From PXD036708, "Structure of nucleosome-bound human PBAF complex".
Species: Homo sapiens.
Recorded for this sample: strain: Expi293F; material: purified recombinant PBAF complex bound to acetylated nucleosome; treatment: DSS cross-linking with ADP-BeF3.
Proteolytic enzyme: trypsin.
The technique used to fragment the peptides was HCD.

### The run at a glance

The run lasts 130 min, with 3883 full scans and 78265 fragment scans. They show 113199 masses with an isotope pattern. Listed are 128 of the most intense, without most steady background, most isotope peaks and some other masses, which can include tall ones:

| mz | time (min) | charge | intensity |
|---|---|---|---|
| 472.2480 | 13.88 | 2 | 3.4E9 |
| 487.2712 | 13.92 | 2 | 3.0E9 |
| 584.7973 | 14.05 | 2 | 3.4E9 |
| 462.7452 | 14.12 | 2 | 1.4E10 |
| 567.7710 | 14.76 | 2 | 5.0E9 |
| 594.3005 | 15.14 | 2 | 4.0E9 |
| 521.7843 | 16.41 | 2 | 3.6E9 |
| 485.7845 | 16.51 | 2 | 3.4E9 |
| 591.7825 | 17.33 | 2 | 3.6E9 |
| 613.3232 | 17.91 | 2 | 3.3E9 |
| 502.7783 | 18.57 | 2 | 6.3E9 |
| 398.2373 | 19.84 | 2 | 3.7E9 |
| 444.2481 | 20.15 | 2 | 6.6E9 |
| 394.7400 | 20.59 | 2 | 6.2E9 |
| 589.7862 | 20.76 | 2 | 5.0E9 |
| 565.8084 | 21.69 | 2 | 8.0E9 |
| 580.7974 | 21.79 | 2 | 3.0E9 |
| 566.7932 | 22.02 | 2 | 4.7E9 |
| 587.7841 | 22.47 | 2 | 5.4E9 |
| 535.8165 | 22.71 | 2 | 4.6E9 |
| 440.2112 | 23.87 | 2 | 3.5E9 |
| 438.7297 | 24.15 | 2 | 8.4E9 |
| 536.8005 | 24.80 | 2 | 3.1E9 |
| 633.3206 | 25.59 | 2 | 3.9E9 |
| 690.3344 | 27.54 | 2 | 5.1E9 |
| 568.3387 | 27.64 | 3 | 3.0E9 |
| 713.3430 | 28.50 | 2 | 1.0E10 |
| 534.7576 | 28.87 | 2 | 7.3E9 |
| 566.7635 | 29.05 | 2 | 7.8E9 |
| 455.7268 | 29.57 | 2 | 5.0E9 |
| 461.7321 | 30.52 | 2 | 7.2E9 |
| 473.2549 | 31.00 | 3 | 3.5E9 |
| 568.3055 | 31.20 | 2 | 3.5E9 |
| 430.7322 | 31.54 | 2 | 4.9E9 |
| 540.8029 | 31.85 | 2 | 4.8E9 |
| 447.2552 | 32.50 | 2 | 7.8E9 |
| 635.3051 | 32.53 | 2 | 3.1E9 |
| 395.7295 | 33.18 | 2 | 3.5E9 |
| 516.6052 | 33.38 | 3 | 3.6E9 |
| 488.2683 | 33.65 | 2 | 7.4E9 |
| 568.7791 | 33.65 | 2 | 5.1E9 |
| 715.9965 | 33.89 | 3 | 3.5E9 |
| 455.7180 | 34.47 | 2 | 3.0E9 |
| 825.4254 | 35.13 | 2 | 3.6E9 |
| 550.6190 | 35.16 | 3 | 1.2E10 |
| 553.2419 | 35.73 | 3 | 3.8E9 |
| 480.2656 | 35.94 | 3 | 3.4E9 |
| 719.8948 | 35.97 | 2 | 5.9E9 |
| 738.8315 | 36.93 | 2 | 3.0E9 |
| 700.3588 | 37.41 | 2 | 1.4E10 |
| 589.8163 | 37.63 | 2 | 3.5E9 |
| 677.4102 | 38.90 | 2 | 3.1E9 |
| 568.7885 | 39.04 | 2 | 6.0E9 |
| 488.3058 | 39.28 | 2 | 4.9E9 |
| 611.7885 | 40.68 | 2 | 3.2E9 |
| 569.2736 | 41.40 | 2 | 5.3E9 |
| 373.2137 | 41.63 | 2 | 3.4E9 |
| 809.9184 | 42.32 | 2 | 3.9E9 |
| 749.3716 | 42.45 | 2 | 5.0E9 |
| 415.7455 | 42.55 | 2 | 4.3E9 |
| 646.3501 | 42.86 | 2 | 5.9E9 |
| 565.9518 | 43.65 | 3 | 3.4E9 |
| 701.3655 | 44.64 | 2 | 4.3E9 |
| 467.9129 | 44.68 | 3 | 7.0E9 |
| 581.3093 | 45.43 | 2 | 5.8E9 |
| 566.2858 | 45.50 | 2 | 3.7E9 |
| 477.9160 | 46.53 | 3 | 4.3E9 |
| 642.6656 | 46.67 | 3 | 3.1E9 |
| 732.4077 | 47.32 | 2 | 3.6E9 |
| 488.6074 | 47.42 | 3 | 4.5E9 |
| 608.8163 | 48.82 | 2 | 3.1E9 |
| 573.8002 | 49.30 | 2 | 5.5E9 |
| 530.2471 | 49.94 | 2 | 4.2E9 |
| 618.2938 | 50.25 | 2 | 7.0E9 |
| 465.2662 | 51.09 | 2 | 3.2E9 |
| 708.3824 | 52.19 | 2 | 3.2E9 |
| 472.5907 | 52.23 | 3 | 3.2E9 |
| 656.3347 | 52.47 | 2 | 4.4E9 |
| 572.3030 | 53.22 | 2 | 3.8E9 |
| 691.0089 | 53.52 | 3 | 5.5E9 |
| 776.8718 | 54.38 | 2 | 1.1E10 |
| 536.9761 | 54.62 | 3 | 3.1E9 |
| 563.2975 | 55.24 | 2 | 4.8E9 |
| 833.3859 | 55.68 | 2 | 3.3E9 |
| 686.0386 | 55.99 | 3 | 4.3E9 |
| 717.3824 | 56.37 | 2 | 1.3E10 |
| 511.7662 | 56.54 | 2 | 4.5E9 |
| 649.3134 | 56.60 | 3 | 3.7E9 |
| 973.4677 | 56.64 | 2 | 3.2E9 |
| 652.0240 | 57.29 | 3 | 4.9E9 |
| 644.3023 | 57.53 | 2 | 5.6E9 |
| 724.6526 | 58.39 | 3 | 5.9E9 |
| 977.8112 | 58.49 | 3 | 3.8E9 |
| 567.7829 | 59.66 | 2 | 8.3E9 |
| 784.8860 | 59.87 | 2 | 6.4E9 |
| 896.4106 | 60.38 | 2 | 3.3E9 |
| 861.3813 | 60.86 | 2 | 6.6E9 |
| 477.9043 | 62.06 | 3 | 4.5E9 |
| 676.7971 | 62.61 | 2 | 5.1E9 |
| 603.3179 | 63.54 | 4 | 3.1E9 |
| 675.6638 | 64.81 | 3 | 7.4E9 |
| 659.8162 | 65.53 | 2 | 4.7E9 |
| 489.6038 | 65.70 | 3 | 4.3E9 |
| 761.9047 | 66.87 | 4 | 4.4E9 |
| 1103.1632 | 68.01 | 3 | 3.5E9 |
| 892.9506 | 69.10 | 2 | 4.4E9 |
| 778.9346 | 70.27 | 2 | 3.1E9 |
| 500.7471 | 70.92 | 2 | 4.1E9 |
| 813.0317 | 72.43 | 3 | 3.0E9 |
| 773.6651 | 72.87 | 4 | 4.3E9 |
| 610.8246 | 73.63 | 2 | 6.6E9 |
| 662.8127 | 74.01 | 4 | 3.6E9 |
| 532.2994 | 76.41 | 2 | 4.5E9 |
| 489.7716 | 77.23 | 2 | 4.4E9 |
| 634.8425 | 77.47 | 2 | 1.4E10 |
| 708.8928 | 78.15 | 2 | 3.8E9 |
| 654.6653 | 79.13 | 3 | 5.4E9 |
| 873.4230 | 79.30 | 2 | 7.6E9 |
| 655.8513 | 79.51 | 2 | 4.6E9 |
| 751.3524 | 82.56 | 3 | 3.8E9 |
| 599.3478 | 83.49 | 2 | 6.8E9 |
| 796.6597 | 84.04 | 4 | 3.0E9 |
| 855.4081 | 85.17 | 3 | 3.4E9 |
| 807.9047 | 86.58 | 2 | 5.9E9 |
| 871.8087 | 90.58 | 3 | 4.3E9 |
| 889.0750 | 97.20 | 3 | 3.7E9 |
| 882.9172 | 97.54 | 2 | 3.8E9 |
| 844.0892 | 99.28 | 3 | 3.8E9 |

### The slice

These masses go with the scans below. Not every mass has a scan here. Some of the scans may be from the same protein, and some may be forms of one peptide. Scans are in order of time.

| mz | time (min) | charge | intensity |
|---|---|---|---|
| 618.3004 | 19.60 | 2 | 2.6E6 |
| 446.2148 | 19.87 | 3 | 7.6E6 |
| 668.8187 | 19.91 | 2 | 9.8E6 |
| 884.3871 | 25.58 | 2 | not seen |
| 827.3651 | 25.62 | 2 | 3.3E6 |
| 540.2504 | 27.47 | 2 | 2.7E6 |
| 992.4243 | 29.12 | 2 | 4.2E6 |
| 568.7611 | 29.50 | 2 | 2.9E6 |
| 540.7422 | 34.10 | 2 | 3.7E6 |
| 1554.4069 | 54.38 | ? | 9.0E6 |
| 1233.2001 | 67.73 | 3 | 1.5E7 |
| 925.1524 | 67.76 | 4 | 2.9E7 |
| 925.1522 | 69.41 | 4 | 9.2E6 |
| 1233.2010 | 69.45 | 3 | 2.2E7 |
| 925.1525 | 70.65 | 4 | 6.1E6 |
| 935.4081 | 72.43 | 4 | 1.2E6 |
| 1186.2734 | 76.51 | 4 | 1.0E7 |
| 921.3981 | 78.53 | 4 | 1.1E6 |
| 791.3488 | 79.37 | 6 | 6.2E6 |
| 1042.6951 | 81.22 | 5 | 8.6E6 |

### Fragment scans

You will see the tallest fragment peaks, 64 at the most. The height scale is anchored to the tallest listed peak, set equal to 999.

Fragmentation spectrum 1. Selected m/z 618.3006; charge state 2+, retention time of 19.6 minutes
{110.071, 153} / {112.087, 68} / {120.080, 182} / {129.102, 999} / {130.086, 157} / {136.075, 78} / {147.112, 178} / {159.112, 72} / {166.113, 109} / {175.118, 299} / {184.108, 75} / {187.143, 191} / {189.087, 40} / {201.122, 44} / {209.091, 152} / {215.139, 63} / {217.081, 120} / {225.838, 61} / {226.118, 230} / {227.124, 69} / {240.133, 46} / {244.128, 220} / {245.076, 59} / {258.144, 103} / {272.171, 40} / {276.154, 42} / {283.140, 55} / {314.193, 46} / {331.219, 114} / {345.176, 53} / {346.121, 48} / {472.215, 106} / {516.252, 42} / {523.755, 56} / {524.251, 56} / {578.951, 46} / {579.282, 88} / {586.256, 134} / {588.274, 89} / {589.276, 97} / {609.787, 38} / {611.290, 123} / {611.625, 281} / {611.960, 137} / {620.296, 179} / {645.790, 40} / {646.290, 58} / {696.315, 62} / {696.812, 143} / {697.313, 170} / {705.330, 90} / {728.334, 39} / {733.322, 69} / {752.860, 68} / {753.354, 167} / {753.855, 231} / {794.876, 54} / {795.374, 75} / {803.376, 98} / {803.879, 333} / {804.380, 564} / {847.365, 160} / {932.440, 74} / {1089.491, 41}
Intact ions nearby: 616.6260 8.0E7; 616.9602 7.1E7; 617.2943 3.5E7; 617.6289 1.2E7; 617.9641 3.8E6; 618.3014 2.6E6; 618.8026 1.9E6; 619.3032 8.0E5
Interpreted peaks: [(147.11, "y1 +K"), (276.15, "y2 +E"), (472.22, "b4"), (586.26, "b5 +N"), (733.32, "b6 +F"), (847.37, "b7 +N"), (1089.49, "b9 +LE"), (129.10, "y1-H2O"), (130.09, "y1-NH3"), (258.14, "y2-H2O"), (705.33, "a6"), (609.79, "prec-NH3++"), (112.09, "imm. R-NH3"), (120.08, "imm. F")]
Possible peptides:
  RAEDNFNLEK, probability 0.90
Source protein: Protein polybromo-1 (PBRM1, Q86U86)

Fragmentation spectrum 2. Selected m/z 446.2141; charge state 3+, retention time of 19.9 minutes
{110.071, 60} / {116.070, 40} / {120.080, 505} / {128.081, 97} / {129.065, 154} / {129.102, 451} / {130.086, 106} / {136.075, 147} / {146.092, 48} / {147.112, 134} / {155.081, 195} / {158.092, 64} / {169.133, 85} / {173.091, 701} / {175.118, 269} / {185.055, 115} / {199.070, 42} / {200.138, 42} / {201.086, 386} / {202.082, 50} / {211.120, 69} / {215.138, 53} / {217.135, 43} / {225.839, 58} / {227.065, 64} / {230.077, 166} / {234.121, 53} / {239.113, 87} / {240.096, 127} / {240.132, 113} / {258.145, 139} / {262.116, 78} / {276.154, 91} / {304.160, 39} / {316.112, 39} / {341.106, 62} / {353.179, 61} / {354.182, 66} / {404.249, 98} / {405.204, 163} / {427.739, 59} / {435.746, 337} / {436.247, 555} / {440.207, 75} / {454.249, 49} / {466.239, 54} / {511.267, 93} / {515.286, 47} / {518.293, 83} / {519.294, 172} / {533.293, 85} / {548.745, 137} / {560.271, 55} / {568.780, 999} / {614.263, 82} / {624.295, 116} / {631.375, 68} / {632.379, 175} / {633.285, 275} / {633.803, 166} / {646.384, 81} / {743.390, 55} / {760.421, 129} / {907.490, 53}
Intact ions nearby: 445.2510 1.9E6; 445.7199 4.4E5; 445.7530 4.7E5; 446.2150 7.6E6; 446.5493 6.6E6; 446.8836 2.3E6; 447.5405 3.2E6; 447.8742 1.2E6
Interpreted peaks: [(147.11, "y1 +K"), (276.15, "y2 +E"), (404.25, "y3 +K"), (533.29, "y4 +E"), (760.42, "y6 +NL"), (907.49, "y7 +F"), (454.25, "y7++"), (511.27, "y8++ +N"), (568.78, "y9++ +D"), (201.09, "b2 +AE"), (316.11, "b3 +D"), (129.10, "y1-H2O"), (130.09, "y1-NH3"), (258.15, "y2-H2O"), (743.39, "y6-NH3"), (560.27, "y9-NH3++"), (624.30, "y10-H2O++"), (173.09, "a2"), (440.21, "prec-H2O+++"), (202.08, "internal-DN-CO"), (230.08, "internal-DN"), (234.12, "internal-NF-CO"), (262.12, "internal-NF"), (120.08, "imm. F")]
Possible peptides:
  AEDNFNLEKEK, probability 0.99
Source protein: Protein polybromo-1 (PBRM1, Q86U86)

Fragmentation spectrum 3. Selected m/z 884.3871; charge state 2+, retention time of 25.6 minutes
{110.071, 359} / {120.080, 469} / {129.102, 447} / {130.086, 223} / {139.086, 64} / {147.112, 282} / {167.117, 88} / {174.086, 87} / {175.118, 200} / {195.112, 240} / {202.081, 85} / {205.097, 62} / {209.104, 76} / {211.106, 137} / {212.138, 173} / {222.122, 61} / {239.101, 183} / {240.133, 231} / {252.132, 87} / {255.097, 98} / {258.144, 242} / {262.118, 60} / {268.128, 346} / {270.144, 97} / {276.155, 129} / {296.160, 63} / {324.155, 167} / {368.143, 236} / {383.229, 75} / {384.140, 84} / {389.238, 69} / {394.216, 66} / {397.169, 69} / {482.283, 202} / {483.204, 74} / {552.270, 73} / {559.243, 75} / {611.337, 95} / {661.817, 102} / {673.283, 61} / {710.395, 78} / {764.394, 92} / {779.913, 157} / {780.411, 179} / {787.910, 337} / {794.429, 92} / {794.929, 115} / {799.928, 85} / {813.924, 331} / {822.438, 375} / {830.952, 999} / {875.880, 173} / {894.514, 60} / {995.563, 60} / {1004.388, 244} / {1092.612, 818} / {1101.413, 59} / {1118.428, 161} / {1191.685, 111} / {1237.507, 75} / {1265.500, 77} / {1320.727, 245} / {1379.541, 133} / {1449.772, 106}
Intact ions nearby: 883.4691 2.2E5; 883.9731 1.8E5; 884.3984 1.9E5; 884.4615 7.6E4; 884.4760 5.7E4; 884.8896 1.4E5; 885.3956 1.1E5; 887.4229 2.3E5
Compared with scan 1, this peptide measures about 532.17 Da heavier. Recurring here: scan 1's y1 and y2. Moved by the same mass: that scan's b4 to 1004.39 (b9 here), b5 to 1118.43 (b10 here), b6 to 1265.50 (b11 here), b7 to 1379.54 (b12 here).
Interpreted peaks: [(147.11, "y1 +K"), (276.16, "y2 +E"), (389.24, "y3 +L"), (764.39, "y6 +NFN"), (661.82, "y11++"), (202.08, "b2 +NS"), (1004.39, "b9"), (1118.43, "b10 +N"), (1265.50, "b11 +F"), (1379.54, "b12 +N"), (129.10, "y1-H2O"), (130.09, "y1-NH3"), (258.14, "y2-H2O"), (1101.41, "b10-NH3"), (174.09, "a2"), (1237.51, "a11"), (875.88, "prec-NH3++"), (120.08, "imm. F")]
Possible peptides:
  NSEDSRAEDNFNLEK, probability 0.99
Source protein: Protein polybromo-1 (PBRM1, Q86U86)

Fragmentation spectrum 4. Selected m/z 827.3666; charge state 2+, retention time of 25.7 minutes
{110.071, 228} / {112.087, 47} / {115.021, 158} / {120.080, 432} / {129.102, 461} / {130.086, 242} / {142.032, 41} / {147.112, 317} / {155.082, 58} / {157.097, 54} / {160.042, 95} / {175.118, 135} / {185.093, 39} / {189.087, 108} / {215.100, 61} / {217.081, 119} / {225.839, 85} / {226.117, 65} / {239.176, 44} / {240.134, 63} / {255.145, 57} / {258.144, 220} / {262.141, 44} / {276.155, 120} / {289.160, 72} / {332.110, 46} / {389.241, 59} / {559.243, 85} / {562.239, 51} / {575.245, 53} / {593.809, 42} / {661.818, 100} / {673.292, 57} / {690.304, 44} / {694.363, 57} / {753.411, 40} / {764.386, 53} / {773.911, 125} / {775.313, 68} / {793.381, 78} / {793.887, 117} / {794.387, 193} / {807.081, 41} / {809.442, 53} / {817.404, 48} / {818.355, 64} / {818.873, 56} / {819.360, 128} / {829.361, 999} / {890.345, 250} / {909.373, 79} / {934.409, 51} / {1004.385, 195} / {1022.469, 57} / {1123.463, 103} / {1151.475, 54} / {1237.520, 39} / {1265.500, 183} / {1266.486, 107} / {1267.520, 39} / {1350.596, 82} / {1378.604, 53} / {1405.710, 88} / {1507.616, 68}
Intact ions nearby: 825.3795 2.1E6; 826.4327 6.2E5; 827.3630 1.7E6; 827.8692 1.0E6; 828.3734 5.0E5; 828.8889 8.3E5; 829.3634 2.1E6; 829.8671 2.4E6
Against scan 3, this peptide measures about 114.04 Da lighter. Recurring here: scan 3's y1, y2, y3, y6 and y11++. Moved by the same mass: that scan's b9 to 890.35 (b8 here), b10 to 1004.39 (b9 here), b11 to 1151.48 (b10 here), b12 to 1265.50 (b11 here).
Interpreted peaks: [(147.11, "y1 +K"), (276.16, "y2 +E"), (389.24, "y3 +L"), (764.39, "y6 +NFN"), (661.82, "y11++"), (217.08, "b2 +SE"), (332.11, "b3 +D"), (575.25, "b5 +SR"), (775.31, "b7 +AE"), (890.35, "b8 +D"), (1004.39, "b9 +N"), (1151.48, "b10 +F"), (1265.50, "b11 +N"), (1378.60, "b12 +L"), (1507.62, "b13 +E"), (129.10, "y1-H2O"), (130.09, "y1-NH3"), (258.14, "y2-H2O"), (189.09, "a2"), (1123.46, "a10"), (1350.60, "a12"), (818.36, "prec-H2O++"), (818.87, "prec-NH3++"), (112.09, "imm. R-NH3"), (120.08, "imm. F")]
Possible peptides:
  SEDSRAEDNFNLEK, probability 0.99
Source protein: Protein polybromo-1 (PBRM1, Q86U86)

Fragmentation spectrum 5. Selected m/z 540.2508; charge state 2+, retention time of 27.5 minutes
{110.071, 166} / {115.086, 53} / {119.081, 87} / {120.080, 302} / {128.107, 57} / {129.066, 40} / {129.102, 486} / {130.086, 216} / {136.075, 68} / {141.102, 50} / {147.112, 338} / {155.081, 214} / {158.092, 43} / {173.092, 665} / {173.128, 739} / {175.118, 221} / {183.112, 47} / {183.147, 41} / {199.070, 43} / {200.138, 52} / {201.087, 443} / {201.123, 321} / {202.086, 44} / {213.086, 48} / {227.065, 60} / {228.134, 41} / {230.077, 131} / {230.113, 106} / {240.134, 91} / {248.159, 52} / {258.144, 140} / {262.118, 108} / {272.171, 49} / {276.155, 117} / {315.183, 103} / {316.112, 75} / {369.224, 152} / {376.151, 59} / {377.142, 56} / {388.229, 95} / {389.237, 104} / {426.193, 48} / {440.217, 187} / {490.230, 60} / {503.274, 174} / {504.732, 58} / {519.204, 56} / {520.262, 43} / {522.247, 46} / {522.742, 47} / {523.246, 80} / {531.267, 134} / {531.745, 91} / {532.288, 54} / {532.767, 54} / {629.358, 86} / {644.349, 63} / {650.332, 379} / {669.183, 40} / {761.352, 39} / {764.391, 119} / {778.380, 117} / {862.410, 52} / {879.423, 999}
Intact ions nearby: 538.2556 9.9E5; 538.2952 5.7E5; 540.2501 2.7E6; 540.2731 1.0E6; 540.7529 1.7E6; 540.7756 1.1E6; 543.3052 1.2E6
Against scan 1, this peptide measures about 156.10 Da lighter. The peaks in common include scan 1's y1 and y2. Moved by the same mass: scan 1's b4 to 316.11 (b3 here).
Interpreted peaks: [(147.11, "y1 +K"), (276.16, "y2 +E"), (389.24, "y3 +L"), (503.27, "y4 +N"), (764.39, "y6 +NF"), (879.42, "y7 +D"), (440.22, "y7++"), (504.73, "y8++ +E"), (201.09, "b2 +AE"), (316.11, "b3 +D"), (129.10, "y1-H2O"), (130.09, "y1-NH3"), (258.14, "y2-H2O"), (173.09, "a2"), (531.75, "prec-NH3++"), (200.14, "internal-NL-CO"), (228.13, "internal-NL"), (230.08, "internal-DN"), (262.12, "internal-NF"), (377.14, "internal-DNF"), (120.08, "imm. F")]
Possible peptides:
  AEDNFNLEK, probability 0.99
Source protein: Protein polybromo-1 (PBRM1, Q86U86)

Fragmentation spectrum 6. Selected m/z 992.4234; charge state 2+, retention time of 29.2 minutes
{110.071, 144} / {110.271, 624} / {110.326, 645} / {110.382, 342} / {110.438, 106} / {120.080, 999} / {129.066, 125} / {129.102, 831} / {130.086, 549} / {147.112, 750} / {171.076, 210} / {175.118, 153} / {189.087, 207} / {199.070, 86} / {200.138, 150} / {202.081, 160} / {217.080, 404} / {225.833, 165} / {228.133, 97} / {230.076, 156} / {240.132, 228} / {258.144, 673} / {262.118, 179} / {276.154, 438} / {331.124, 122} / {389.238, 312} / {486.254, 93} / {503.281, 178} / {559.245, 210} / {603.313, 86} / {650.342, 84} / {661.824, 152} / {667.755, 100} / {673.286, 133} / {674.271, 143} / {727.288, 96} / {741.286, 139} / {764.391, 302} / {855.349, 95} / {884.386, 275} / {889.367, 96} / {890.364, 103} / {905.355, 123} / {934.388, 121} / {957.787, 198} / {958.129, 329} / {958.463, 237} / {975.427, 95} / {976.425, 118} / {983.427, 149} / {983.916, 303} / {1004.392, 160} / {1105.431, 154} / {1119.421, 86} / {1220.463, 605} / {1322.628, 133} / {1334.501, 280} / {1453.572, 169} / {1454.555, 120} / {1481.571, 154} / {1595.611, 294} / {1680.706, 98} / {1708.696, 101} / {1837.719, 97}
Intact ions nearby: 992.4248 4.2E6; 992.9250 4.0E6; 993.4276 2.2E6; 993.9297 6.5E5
Relative to scan 3, the neutral mass is about 216.07 Da heavier. The peaks in common include that scan's y1, y2, y3, y6 and y11++. Moved by the same mass: scan 3's b9 to 1220.46 (b11 here), b10 to 1334.50 (b12 here), b11 to 1481.57 (b13 here), b12 to 1595.61 (b14 here).
Interpreted peaks: [(147.11, "y1 +K"), (276.15, "y2 +E"), (389.24, "y3 +L"), (503.28, "y4 +N"), (650.34, "y5 +F"), (764.39, "y6 +N"), (1322.63, "y11"), (661.82, "y11++"), (884.39, "y15++"), (217.08, "b2 +TD"), (331.12, "b3 +N"), (905.36, "b8"), (1105.43, "b10 +AE"), (1220.46, "b11 +D"), (1334.50, "b12 +N"), (667.76, "b12++"), (1481.57, "b13 +F"), (741.29, "b13++"), (1595.61, "b14 +N"), (1708.70, "b15 +L"), (129.10, "y1-H2O"), (130.09, "y1-NH3"), (258.14, "y2-H2O"), (486.25, "y4-NH3"), (199.07, "b2-H2O"), (189.09, "a2"), (1453.57, "a13"), (1680.71, "a15"), (983.43, "prec-H2O++"), (983.92, "prec-NH3++"), (200.14, "internal-NL-CO"), (202.08, "internal-NS"), (228.13, "internal-NL"), (230.08, "internal-DN"), (262.12, "internal-NF"), (120.08, "imm. F")]
Possible peptides:
  TDNSEDSRAEDNFNLEK, probability 0.99
Source protein: Protein polybromo-1 (PBRM1, Q86U86)

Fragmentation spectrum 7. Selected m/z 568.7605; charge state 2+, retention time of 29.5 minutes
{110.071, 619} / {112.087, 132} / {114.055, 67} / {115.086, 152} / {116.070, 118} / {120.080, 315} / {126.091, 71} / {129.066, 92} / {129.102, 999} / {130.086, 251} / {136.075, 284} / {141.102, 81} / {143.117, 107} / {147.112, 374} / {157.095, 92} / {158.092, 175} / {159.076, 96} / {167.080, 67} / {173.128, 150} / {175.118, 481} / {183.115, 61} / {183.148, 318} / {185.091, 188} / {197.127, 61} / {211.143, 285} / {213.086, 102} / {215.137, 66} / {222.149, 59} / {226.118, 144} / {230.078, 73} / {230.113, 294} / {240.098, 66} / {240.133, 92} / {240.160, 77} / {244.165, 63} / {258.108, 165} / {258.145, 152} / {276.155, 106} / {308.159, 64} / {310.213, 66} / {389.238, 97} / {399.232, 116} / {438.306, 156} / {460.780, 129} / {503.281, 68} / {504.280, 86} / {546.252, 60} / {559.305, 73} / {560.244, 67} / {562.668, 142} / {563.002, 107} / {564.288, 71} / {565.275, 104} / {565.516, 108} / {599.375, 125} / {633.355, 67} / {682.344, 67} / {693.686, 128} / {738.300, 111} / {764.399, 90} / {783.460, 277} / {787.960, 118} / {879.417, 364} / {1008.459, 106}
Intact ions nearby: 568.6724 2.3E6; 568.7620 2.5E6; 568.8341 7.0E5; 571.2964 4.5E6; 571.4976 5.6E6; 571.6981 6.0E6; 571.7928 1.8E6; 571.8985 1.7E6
Against scan 5, this peptide measures about 57.02 Da heavier. Shared peaks include scan 5's y1, y2, y3, y4, y6 and y7. Shifted by that mass: that scan's b2 to 258.11.
Interpreted peaks: [(147.11, "y1 +K"), (276.16, "y2 +E"), (389.24, "y3 +L"), (503.28, "y4 +N"), (764.40, "y6 +NF"), (879.42, "y7 +D"), (1008.46, "y8 +E"), (129.07, "b1 +[+57.0215]-A"), (258.11, "b2 +E"), (129.10, "y1-H2O"), (130.09, "y1-NH3"), (258.15, "y2-H2O"), (240.10, "b2-H2O"), (230.11, "a2"), (560.24, "prec-NH3++"), (120.08, "imm. F")]
Possible peptides:
  [+57.0215]-AEDNFNLEK, probability 0.75
  AE[+57.0215]DNFNLEK, probability 0.05
  something else, probability 0.20
Source protein: Protein polybromo-1 (PBRM1, Q86U86), if the peptide is right

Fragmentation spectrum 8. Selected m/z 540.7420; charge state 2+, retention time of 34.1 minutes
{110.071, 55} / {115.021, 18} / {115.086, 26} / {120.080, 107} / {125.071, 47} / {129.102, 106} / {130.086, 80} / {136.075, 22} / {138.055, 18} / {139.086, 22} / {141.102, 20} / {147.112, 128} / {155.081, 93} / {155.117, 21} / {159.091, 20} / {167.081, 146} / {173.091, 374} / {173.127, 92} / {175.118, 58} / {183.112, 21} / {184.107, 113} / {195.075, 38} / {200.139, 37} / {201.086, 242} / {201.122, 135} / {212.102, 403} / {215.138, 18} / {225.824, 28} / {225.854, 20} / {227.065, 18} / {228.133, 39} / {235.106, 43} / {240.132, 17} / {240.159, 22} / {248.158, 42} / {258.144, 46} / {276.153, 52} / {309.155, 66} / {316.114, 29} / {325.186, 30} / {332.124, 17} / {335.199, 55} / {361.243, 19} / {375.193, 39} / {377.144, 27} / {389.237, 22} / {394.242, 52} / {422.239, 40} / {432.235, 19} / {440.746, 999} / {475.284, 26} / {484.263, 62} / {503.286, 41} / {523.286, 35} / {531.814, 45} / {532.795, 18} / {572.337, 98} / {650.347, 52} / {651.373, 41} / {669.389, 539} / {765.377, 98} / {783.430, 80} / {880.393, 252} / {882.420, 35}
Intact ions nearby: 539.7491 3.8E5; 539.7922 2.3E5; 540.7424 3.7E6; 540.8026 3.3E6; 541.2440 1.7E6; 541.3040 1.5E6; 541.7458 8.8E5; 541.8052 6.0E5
Against scan 5, the neutral mass is about 0.98 Da heavier. The peaks in common include scan 5's b2, b3, y1, y2, y3 and y4. Shifted by that mass: that scan's y6 to 765.38, y7 to 880.39.
Interpreted peaks: [(147.11, "y1 +K"), (276.15, "y2 +E"), (389.24, "y3 +L"), (503.29, "y4 +N"), (650.35, "y5 +F"), (765.38, "y6 +N[+0.9840]"), (880.39, "y7 +D"), (201.09, "b2 +AE"), (316.11, "b3 +D"), (129.10, "y1-H2O"), (130.09, "y1-NH3"), (258.14, "y2-H2O"), (173.09, "a2"), (377.14, "internal-N[+0.9840]FN"), (120.08, "imm. F")]
Possible peptides:
  AEDN[+0.9840]FNLEK, probability 0.99
Source protein: Protein polybromo-1 (PBRM1, Q86U86)

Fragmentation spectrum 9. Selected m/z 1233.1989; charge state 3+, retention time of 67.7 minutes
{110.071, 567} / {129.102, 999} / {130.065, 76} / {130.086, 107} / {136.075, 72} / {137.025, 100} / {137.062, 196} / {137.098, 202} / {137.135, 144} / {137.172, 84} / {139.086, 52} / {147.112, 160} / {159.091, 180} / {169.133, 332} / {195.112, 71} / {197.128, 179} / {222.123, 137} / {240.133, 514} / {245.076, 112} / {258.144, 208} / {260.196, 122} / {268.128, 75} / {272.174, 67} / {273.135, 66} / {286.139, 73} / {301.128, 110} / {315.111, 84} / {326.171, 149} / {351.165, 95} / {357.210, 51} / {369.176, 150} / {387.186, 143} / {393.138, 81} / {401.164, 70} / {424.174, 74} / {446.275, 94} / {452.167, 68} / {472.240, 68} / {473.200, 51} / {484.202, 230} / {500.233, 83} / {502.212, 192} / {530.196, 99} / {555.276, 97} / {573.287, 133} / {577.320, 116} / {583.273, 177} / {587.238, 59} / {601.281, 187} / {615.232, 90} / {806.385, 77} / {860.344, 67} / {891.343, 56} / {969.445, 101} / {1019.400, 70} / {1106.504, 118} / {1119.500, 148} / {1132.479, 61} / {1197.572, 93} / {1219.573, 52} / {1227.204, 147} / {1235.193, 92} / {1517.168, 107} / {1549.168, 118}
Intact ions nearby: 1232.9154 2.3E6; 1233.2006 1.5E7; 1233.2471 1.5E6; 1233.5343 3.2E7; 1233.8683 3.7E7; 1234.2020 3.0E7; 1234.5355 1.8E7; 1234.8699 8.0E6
Interpreted peaks: [(147.11, "y1 +K"), (260.20, "y2 +L"), (446.28, "y3 +W"), (577.32, "y4 +M"), (806.39, "y6 +ND"), (969.45, "y7 +Y"), (1106.50, "y8 +H"), (1119.50, "y17++"), (1549.17, "y25++"), (258.14, "b2 +EK"), (387.19, "b3 +E"), (502.21, "b4 +D"), (601.28, "b5 +V"), (129.10, "y1-H2O"), (130.09, "y1-NH3"), (1517.17, "y25-CH4SO++"), (240.13, "b2-H2O"), (369.18, "b3-H2O"), (484.20, "b4-H2O"), (583.27, "b5-H2O"), (573.29, "a5"), (1227.20, "prec-H2O+++"), (169.13, "internal-VP-CO"), (197.13, "internal-VP"), (245.08, "internal-ED"), (273.14, "internal-HY-CO"), (301.13, "internal-HY"), (315.11, "internal-PGC[+57.0215]"), (326.17, "internal-PVE"), (393.14, "internal-YND"), (452.17, "internal-PGC[+57.0215]H"), (472.24, "internal-KEDV"), (530.20, "internal-HYND"), (615.23, "internal-PGC[+57.0215]HY"), (110.07, "imm. H"), (136.08, "imm. Y"), (159.09, "imm. W")]
Possible peptides:
  EKEDVPVEM[+15.9949]SNGEPGC[+57.0215]HYFEQLHYNDMWLK, probability 0.90
Source protein: Protein polybromo-1 (PBRM1, Q86U86)

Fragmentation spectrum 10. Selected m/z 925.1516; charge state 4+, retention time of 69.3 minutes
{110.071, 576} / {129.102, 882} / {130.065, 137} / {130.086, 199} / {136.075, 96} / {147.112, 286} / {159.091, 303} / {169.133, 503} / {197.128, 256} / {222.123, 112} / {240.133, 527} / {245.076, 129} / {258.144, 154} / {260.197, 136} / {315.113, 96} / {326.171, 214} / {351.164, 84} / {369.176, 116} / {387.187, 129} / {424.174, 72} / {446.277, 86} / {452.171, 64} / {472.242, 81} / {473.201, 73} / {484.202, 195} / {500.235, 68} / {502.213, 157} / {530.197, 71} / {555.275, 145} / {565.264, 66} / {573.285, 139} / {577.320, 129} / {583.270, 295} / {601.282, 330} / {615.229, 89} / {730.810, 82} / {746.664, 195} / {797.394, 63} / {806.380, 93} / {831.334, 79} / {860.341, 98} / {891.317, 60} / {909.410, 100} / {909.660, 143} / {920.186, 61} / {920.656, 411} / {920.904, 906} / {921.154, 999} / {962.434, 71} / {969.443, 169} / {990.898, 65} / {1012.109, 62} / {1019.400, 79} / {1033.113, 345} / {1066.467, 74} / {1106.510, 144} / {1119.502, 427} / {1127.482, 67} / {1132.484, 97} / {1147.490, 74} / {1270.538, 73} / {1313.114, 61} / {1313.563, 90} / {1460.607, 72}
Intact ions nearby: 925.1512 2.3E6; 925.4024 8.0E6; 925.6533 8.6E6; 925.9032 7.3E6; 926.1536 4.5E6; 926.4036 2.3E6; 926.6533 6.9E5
Same neutral mass as scan 9, in a different charge state, but 2 min later. Shared peaks include that scan's y1, y2, y3, y4, y6, y7, y8 and y17++.
Interpreted peaks: [(147.11, "y1 +K"), (260.20, "y2 +L"), (446.28, "y3 +W"), (577.32, "y4 +M"), (806.38, "y6 +ND"), (969.44, "y7 +Y"), (1106.51, "y8 +H"), (962.43, "y14++"), (1119.50, "y17++ +PGC[+57.0215]"), (746.66, "y17+++"), (1033.11, "y25+++"), (1147.49, "y28+++ +EDV"), (258.14, "b2 +EK"), (387.19, "b3 +E"), (502.21, "b4 +D"), (601.28, "b5 +V"), (797.39, "b7 +PV"), (1460.61, "b13"), (730.81, "b13++"), (129.10, "y1-H2O"), (130.09, "y1-NH3"), (240.13, "b2-H2O"), (369.18, "b3-H2O"), (484.20, "b4-H2O"), (583.27, "b5-H2O"), (909.41, "b8-NH3"), (1313.56, "b12-H2O"), (573.29, "a5"), (920.66, "prec-H2O++++"), (920.90, "prec-NH3++++"), (169.13, "internal-VP-CO"), (197.13, "internal-VP"), (245.08, "internal-ED"), (315.11, "internal-PGC[+57.0215]"), (326.17, "internal-PVE"), (452.17, "internal-PGC[+57.0215]H"), (472.24, "internal-KEDV"), (530.20, "internal-HYND"), (615.23, "internal-PGC[+57.0215]HY"), (110.07, "imm. H"), (136.08, "imm. Y"), (159.09, "imm. W"), (921.15, "prec-NH3++++ 13C")]
Possible peptides:
  EKEDVPVEM[+15.9949]SNGEPGC[+57.0215]HYFEQLHYNDMWLK, probability 0.90
Source protein: Protein polybromo-1 (PBRM1, Q86U86)

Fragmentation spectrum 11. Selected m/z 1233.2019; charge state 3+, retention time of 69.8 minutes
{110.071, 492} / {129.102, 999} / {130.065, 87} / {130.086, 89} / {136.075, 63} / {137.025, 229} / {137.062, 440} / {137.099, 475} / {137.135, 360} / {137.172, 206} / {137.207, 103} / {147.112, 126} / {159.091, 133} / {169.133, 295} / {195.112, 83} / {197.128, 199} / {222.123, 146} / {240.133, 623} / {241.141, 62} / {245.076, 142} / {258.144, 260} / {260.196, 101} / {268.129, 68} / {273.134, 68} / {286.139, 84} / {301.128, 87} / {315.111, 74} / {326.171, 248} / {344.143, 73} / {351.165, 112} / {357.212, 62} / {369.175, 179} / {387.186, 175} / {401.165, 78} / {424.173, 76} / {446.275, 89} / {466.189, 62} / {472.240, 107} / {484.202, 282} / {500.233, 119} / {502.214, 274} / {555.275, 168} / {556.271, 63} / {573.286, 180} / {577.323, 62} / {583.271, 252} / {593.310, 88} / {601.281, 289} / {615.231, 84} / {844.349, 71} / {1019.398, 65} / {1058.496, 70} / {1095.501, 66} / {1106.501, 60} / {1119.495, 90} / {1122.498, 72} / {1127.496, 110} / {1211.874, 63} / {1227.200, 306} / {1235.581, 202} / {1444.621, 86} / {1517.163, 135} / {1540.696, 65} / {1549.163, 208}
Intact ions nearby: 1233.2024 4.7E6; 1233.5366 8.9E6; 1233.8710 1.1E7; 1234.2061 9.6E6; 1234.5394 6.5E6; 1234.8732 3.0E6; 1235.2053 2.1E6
The same neutral mass as scan 10, at another charge. A modification may sit on another residue here, which would move the fragments between the two sites. Recurring here: that scan's b2, b3, b4, b5, y1, y2 and y3.
Interpreted peaks: [(147.11, "y1 +K"), (260.20, "y2 +L"), (446.28, "y3 +W"), (593.31, "y4 +M[+15.9949]"), (1122.50, "y8"), (1235.58, "y9 +L"), (1127.50, "y17++"), (1549.16, "y25++"), (258.14, "b2 +EK"), (387.19, "b3 +E"), (502.21, "b4 +D"), (601.28, "b5 +V"), (1444.62, "b13"), (129.10, "y1-H2O"), (130.09, "y1-NH3"), (1058.50, "y8-CH4SO"), (1517.16, "y25-CH4SO++"), (240.13, "b2-H2O"), (369.18, "b3-H2O"), (484.20, "b4-H2O"), (583.27, "b5-H2O"), (573.29, "a5"), (1211.87, "prec-CH4SO+++"), (1227.20, "prec-H2O+++"), (169.13, "internal-VP-CO"), (197.13, "internal-VP"), (245.08, "internal-ED"), (273.13, "internal-HY-CO"), (301.13, "internal-HY"), (315.11, "internal-PGC[+57.0215]"), (326.17, "internal-PVE"), (344.14, "internal-EDV"), (472.24, "internal-KEDV"), (615.23, "internal-PGC[+57.0215]HY"), (110.07, "imm. H"), (136.08, "imm. Y"), (159.09, "imm. W")]
Possible peptides:
  EKEDVPVEMSNGEPGC[+57.0215]HYFEQLHYNDM[+15.9949]WLK, probability 0.90
Source protein: Protein polybromo-1 (PBRM1, Q86U86)

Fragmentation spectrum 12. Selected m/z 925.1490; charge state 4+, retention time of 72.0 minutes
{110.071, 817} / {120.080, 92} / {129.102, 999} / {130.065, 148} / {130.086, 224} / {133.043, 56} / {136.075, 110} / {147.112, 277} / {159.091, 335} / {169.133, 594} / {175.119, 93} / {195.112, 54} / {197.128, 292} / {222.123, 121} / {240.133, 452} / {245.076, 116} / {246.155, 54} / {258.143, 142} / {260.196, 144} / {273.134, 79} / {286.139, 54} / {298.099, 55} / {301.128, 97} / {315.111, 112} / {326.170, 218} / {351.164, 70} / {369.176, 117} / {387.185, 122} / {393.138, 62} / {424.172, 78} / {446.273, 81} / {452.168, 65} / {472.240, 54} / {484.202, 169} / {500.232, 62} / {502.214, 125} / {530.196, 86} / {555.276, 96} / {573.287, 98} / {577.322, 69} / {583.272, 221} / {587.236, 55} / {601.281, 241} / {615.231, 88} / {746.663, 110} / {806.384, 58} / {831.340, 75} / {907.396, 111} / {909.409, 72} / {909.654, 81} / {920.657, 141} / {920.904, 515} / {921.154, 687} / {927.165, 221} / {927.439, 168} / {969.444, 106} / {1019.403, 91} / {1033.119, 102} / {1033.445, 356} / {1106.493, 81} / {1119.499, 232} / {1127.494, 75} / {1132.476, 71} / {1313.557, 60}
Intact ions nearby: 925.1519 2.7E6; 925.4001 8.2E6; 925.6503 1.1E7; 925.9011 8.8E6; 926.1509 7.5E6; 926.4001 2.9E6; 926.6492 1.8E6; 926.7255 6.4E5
Same neutral mass as scan 9, at another charge, but 4 min later. Recurring here: that scan's y1, y2, y3, y4, y6, y7, y8 and y17++.
Interpreted peaks: [(147.11, "y1 +K"), (260.20, "y2 +L"), (446.27, "y3 +W"), (577.32, "y4 +M"), (806.38, "y6 +ND"), (969.44, "y7 +Y"), (1106.49, "y8 +H"), (1119.50, "y17++"), (746.66, "y17+++"), (1033.12, "y25+++"), (258.14, "b2 +EK"), (387.19, "b3 +E"), (502.21, "b4 +D"), (601.28, "b5 +V"), (129.10, "y1-H2O"), (130.09, "y1-NH3"), (1033.45, "y15-H2O++"), (240.13, "b2-H2O"), (369.18, "b3-H2O"), (484.20, "b4-H2O"), (583.27, "b5-H2O"), (909.41, "b8-NH3"), (1313.56, "b12-H2O"), (573.29, "a5"), (920.66, "prec-H2O++++"), (920.90, "prec-NH3++++"), (169.13, "internal-VP-CO"), (197.13, "internal-VP"), (245.08, "internal-ED"), (273.13, "internal-HY-CO"), (301.13, "internal-HY"), (315.11, "internal-PGC[+57.0215]"), (326.17, "internal-PVE"), (393.14, "internal-YND"), (452.17, "internal-PGC[+57.0215]H"), (472.24, "internal-KEDV"), (530.20, "internal-HYND"), (615.23, "internal-PGC[+57.0215]HY"), (110.07, "imm. H"), (120.08, "imm. F"), (133.04, "imm. C(cam)"), (136.08, "imm. Y"), (159.09, "imm. W"), (921.15, "prec-NH3++++ 13C")]
Possible peptides:
  EKEDVPVEM[+15.9949]SNGEPGC[+57.0215]HYFEQLHYNDMWLK, probability 0.90
Source protein: Protein polybromo-1 (PBRM1, Q86U86)

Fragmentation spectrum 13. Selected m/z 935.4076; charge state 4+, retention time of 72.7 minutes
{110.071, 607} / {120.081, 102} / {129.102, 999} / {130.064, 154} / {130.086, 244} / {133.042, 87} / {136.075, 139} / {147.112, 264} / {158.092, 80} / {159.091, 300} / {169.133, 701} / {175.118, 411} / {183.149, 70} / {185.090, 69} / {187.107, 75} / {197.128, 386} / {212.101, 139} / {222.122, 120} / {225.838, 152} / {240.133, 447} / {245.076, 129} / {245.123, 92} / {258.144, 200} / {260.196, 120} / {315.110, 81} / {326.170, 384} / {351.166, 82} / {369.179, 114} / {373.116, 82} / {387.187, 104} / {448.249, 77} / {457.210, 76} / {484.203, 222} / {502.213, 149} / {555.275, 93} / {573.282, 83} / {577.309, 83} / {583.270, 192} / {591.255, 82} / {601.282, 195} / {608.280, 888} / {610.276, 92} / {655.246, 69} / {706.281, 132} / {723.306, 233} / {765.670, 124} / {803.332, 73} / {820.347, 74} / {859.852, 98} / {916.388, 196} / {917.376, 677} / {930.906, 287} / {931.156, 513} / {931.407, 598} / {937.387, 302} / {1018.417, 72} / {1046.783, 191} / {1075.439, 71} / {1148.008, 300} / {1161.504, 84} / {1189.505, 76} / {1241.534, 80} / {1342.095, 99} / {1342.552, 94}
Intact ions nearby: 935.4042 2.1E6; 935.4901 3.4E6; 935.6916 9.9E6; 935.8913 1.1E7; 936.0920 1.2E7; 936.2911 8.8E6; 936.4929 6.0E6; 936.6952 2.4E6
Interpreted peaks: [(147.11, "y1 +K"), (260.20, "y2 +L"), (577.31, "y4 +MW"), (1148.01, "y17++"), (765.67, "y17+++"), (1046.78, "y25+++"), (258.14, "b2 +EK"), (387.19, "b3 +E"), (502.21, "b4 +D"), (601.28, "b5 +V"), (129.10, "y1-H2O"), (130.09, "y1-NH3"), (240.13, "b2-H2O"), (369.18, "b3-H2O"), (185.09, "b3-H2O++"), (484.20, "b4-H2O"), (583.27, "b5-H2O"), (1241.53, "b11-NH3"), (573.28, "a5"), (930.91, "prec-H2O++++"), (931.16, "prec-NH3++++"), (315.11, "internal-PGC[+57.0215]"), (326.17, "internal-PVE"), (457.21, "internal-PVEM"), (110.07, "imm. H"), (120.08, "imm. F"), (133.04, "imm. C(cam)"), (136.08, "imm. Y"), (159.09, "imm. W"), (931.41, "prec-NH3++++ 13C")]
Possible peptides:
  EKEDVPVEMSNGEPGC[+57.0215]HYFEQLH[+57.0215]YNDMWLK, probability 0.15
  EKEDVPVEMSNGEPGC[+57.0215]H[+57.0215]YFEQLHYNDMWLK, probability 0.10
  EKEDVPVEMSNGEPGC[+57.0215]HYFE[+57.0215]QLHYNDMWLK, probability 0.05
  something else, probability 0.70
Source protein: Protein polybromo-1 (PBRM1, Q86U86), if the peptide is right

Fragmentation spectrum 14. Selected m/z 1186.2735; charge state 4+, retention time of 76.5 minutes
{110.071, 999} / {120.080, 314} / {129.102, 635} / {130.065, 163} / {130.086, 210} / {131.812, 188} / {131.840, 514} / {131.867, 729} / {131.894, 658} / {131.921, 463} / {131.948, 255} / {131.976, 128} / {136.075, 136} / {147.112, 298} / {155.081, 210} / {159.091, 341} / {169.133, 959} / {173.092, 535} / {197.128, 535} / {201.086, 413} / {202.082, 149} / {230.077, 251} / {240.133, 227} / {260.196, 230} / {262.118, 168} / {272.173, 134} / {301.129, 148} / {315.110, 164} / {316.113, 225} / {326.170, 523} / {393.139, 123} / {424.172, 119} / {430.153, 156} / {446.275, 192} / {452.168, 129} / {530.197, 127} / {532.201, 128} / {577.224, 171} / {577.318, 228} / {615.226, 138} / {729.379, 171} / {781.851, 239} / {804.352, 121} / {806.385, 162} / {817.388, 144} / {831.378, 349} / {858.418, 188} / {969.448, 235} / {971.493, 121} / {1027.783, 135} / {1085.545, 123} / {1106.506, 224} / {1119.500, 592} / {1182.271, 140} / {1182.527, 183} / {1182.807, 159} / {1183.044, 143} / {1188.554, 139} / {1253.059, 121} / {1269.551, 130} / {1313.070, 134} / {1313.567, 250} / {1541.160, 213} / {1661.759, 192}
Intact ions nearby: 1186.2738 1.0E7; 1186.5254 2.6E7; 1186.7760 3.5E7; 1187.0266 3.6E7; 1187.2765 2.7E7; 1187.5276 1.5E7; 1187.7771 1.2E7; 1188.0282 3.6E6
Against scan 2, this peptide measures about 3405.44 Da heavier. Recurring here: that scan's b2, b3 and y1.
Interpreted peaks: [(147.11, "y1 +K"), (260.20, "y2 +L"), (446.28, "y3 +W"), (577.32, "y4 +M"), (806.39, "y6 +ND"), (969.45, "y7 +Y"), (1106.51, "y8 +H"), (1119.50, "y17++"), (1269.55, "y20++ +NGE"), (1313.07, "y21++ +S"), (1541.16, "y25++"), (1027.78, "y25+++"), (201.09, "b2 +AE"), (316.11, "b3 +D"), (430.15, "b4 +N"), (577.22, "b5 +F"), (804.35, "b7 +NL"), (781.85, "b13++"), (1661.76, "b14 +V"), (831.38, "b14++"), (1253.06, "b22++"), (129.10, "y1-H2O"), (130.09, "y1-NH3"), (173.09, "a2"), (155.08, "internal-PG"), (169.13, "internal-VP-CO"), (197.13, "internal-VP"), (202.08, "internal-SN"), (230.08, "internal-DN"), (262.12, "internal-NF"), (301.13, "internal-HY"), (315.11, "internal-PGC[+57.0215]"), (326.17, "internal-PVE"), (393.14, "internal-YND"), (452.17, "internal-PGC[+57.0215]H"), (530.20, "internal-HYND"), (110.07, "imm. H"), (120.08, "imm. F"), (136.08, "imm. Y"), (159.09, "imm. W"), (1313.57, "y21++ 13C")]
Possible peptides:
  AEDNFNLEKEKEDVPVEMSNGEPGC[+57.0215]HYFEQLHYNDMWLK, probability 0.90
Source protein: Protein polybromo-1 (PBRM1, Q86U86)

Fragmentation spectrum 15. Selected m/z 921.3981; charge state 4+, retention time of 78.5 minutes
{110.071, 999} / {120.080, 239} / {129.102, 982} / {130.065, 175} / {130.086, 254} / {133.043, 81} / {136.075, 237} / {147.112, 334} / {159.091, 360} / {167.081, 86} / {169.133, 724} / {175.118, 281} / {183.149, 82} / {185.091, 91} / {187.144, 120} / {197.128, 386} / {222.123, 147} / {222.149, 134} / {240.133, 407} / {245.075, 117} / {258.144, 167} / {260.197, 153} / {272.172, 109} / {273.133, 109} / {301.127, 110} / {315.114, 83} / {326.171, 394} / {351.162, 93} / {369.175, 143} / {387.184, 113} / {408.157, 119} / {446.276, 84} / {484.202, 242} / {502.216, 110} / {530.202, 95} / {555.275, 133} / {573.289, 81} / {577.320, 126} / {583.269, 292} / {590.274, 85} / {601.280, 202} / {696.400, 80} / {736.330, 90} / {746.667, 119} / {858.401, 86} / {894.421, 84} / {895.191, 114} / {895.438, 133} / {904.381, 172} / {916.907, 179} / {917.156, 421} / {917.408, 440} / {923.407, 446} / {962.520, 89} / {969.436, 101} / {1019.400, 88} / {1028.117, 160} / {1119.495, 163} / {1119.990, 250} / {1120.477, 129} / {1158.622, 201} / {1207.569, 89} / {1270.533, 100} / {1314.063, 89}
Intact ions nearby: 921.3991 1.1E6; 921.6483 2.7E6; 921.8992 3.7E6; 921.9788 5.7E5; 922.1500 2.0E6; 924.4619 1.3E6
Compared with scan 12, the neutral mass is about 15.00 Da lighter. Recurring here: that scan's b5, y1, y2, y3, y4, y7, y17++ and y17+++. Moved by the same mass, divided by the ion's charge: scan 12's y25+++ to 1028.12.
Interpreted peaks: [(147.11, "y1 +K"), (260.20, "y2 +L"), (446.28, "y3 +W"), (577.32, "y4 +M"), (969.44, "y7 +YND"), (1119.50, "y17++"), (746.67, "y17+++"), (1028.12, "y25+++"), (258.14, "b2 +EK"), (387.18, "b3 +E"), (502.22, "b4 +D"), (601.28, "b5 +V"), (129.10, "y1-H2O"), (130.09, "y1-NH3"), (240.13, "b2-H2O"), (369.18, "b3-H2O"), (185.09, "b3-H2O++"), (484.20, "b4-H2O"), (583.27, "b5-H2O"), (573.29, "a5"), (916.91, "prec-H2O++++"), (917.16, "prec-NH3++++"), (169.13, "internal-VP-CO"), (197.13, "internal-VP"), (245.08, "internal-ED"), (273.13, "internal-HY-CO"), (301.13, "internal-HY"), (315.11, "internal-PGC[+57.0215]"), (326.17, "internal-PVE"), (530.20, "internal-HYND"), (110.07, "imm. H"), (120.08, "imm. F"), (133.04, "imm. C(cam)"), (136.08, "imm. Y"), (159.09, "imm. W"), (917.41, "prec-NH3++++ 13C"), (1119.99, "y17++ 13C")]
Possible peptides:
  EKEDVPVEMSN[+0.9840]GEPGC[+57.0215]HYFEQLHYNDMWLK, probability 0.80
  something else, probability 0.20
Source protein: Protein polybromo-1 (PBRM1, Q86U86), if the peptide is right

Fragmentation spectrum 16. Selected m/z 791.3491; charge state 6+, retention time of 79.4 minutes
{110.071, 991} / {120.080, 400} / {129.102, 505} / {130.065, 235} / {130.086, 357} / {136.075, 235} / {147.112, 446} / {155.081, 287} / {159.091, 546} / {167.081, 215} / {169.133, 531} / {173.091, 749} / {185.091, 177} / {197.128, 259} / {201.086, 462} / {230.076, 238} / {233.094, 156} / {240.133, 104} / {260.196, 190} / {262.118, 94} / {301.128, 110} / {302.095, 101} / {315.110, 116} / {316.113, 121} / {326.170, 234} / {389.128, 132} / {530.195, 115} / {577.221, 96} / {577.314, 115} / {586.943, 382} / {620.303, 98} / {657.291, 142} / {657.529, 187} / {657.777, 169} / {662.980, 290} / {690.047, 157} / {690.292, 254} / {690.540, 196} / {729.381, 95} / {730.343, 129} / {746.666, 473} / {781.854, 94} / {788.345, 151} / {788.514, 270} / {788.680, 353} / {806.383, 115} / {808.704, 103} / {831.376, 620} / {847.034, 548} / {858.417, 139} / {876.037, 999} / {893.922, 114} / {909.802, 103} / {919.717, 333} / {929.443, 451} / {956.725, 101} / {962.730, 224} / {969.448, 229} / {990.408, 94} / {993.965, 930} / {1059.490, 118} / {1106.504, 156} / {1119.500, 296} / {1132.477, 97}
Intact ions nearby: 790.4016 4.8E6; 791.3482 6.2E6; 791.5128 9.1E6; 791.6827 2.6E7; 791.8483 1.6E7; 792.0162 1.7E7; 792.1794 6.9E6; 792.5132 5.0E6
Against scan 14, the neutral mass is about 0.99 Da heavier. The peaks in common include scan 14's b14++, y1, y2, y4, y6, y7, y8 and y17++.
Interpreted peaks: [(147.11, "y1 +K"), (260.20, "y2 +L"), (577.31, "y4 +MW"), (806.38, "y6 +ND"), (969.45, "y7 +Y"), (1106.50, "y8 +H"), (893.92, "y13++"), (1119.50, "y17++"), (746.67, "y17+++"), (847.03, "y20+++ +N[+0.9840]GE"), (876.04, "y21+++ +S"), (919.72, "y22+++ +M"), (962.73, "y23+++ +E"), (201.09, "b2 +AE"), (316.11, "b3 +D"), (577.22, "b5 +NF"), (781.85, "b13++"), (831.38, "b14++ +V"), (586.94, "b15+++ +P"), (929.44, "b16++ +V"), (993.97, "b17++ +E"), (662.98, "b17+++"), (1059.49, "b18++ +M"), (129.10, "y1-H2O"), (130.09, "y1-NH3"), (730.34, "y11-NH3++"), (173.09, "a2"), (788.35, "prec-H2O^6"), (788.51, "prec-NH3^6"), (155.08, "internal-PG"), (169.13, "internal-VP-CO"), (197.13, "internal-VP"), (230.08, "internal-DN"), (262.12, "internal-NF"), (301.13, "internal-HY"), (302.10, "internal-N[+0.9840]GE"), (315.11, "internal-PGC[+57.0215]"), (326.17, "internal-PVE"), (389.13, "internal-SN[+0.9840]GE"), (530.20, "internal-HYND"), (110.07, "imm. H"), (120.08, "imm. F"), (136.08, "imm. Y"), (159.09, "imm. W"), (788.68, "prec-NH3^6 13C")]
Possible peptides:
  AEDNFNLEKEKEDVPVEMSN[+0.9840]GEPGC[+57.0215]HYFEQLHYNDMWLK, probability 0.70
  AEDNFNLEKEKEDVPVEMSNGEPGC[+57.0215]HYFEQLHYNDMWLK at M+1, probability 0.15
Source protein: Protein polybromo-1 (PBRM1, Q86U86)

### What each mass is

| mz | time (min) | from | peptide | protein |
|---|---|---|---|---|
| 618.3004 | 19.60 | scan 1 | RAEDNFNLEK | PBRM1 |
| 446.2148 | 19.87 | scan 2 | AEDNFNLEKEK | PBRM1 |
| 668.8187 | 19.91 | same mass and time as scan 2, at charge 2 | AEDNFNLEKEK | PBRM1 |
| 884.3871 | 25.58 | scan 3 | NSEDSRAEDNFNLEK | PBRM1 |
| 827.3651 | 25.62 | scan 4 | SEDSRAEDNFNLEK | PBRM1 |
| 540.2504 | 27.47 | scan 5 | AEDNFNLEK | PBRM1 |
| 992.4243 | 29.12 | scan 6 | TDNSEDSRAEDNFNLEK | PBRM1 |
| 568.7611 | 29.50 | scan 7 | [+57.0215]-AEDNFNLEK (uncertain) | PBRM1, if the peptide is right |
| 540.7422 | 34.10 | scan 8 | AEDN[+0.9840]FNLEK | PBRM1 |
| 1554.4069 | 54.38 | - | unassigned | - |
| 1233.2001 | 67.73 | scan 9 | EKEDVPVEM[+15.9949]SNGEPGC[+57.0215]HYFEQLHYNDMWLK | PBRM1 |
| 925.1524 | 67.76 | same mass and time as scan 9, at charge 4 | EKEDVPVEM[+15.9949]SNGEPGC[+57.0215]HYFEQLHYNDMWLK | PBRM1 |
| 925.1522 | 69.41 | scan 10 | EKEDVPVEM[+15.9949]SNGEPGC[+57.0215]HYFEQLHYNDMWLK | PBRM1 |
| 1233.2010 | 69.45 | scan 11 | EKEDVPVEMSNGEPGC[+57.0215]HYFEQLHYNDM[+15.9949]WLK | PBRM1 |
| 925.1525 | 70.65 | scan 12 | EKEDVPVEM[+15.9949]SNGEPGC[+57.0215]HYFEQLHYNDMWLK | PBRM1 |
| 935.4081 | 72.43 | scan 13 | EKEDVPVEMSNGEPGC[+57.0215]HYFEQLH[+57.0215]YNDMWLK (only a guess) | PBRM1, if the peptide is right |
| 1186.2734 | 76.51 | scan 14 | AEDNFNLEKEKEDVPVEMSNGEPGC[+57.0215]HYFEQLHYNDMWLK | PBRM1 |
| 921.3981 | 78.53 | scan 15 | EKEDVPVEMSN[+0.9840]GEPGC[+57.0215]HYFEQLHYNDMWLK (uncertain) | PBRM1, if the peptide is right |
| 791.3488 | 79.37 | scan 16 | AEDNFNLEKEKEDVPVEMSN[+0.9840]GEPGC[+57.0215]HYFEQLHYNDMWLK (uncertain) | PBRM1 |
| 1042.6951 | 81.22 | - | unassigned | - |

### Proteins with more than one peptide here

- Scans 1, 2, 3, 4, 5, 6, 8, 9, 10, 11, 12, 14 and 16: 8 peptides of Protein polybromo-1 (PBRM1, Q86U86). These scans cover residues 1113-1159 of its 1689 residues. Scans 7, 13 and 15 may belong here too.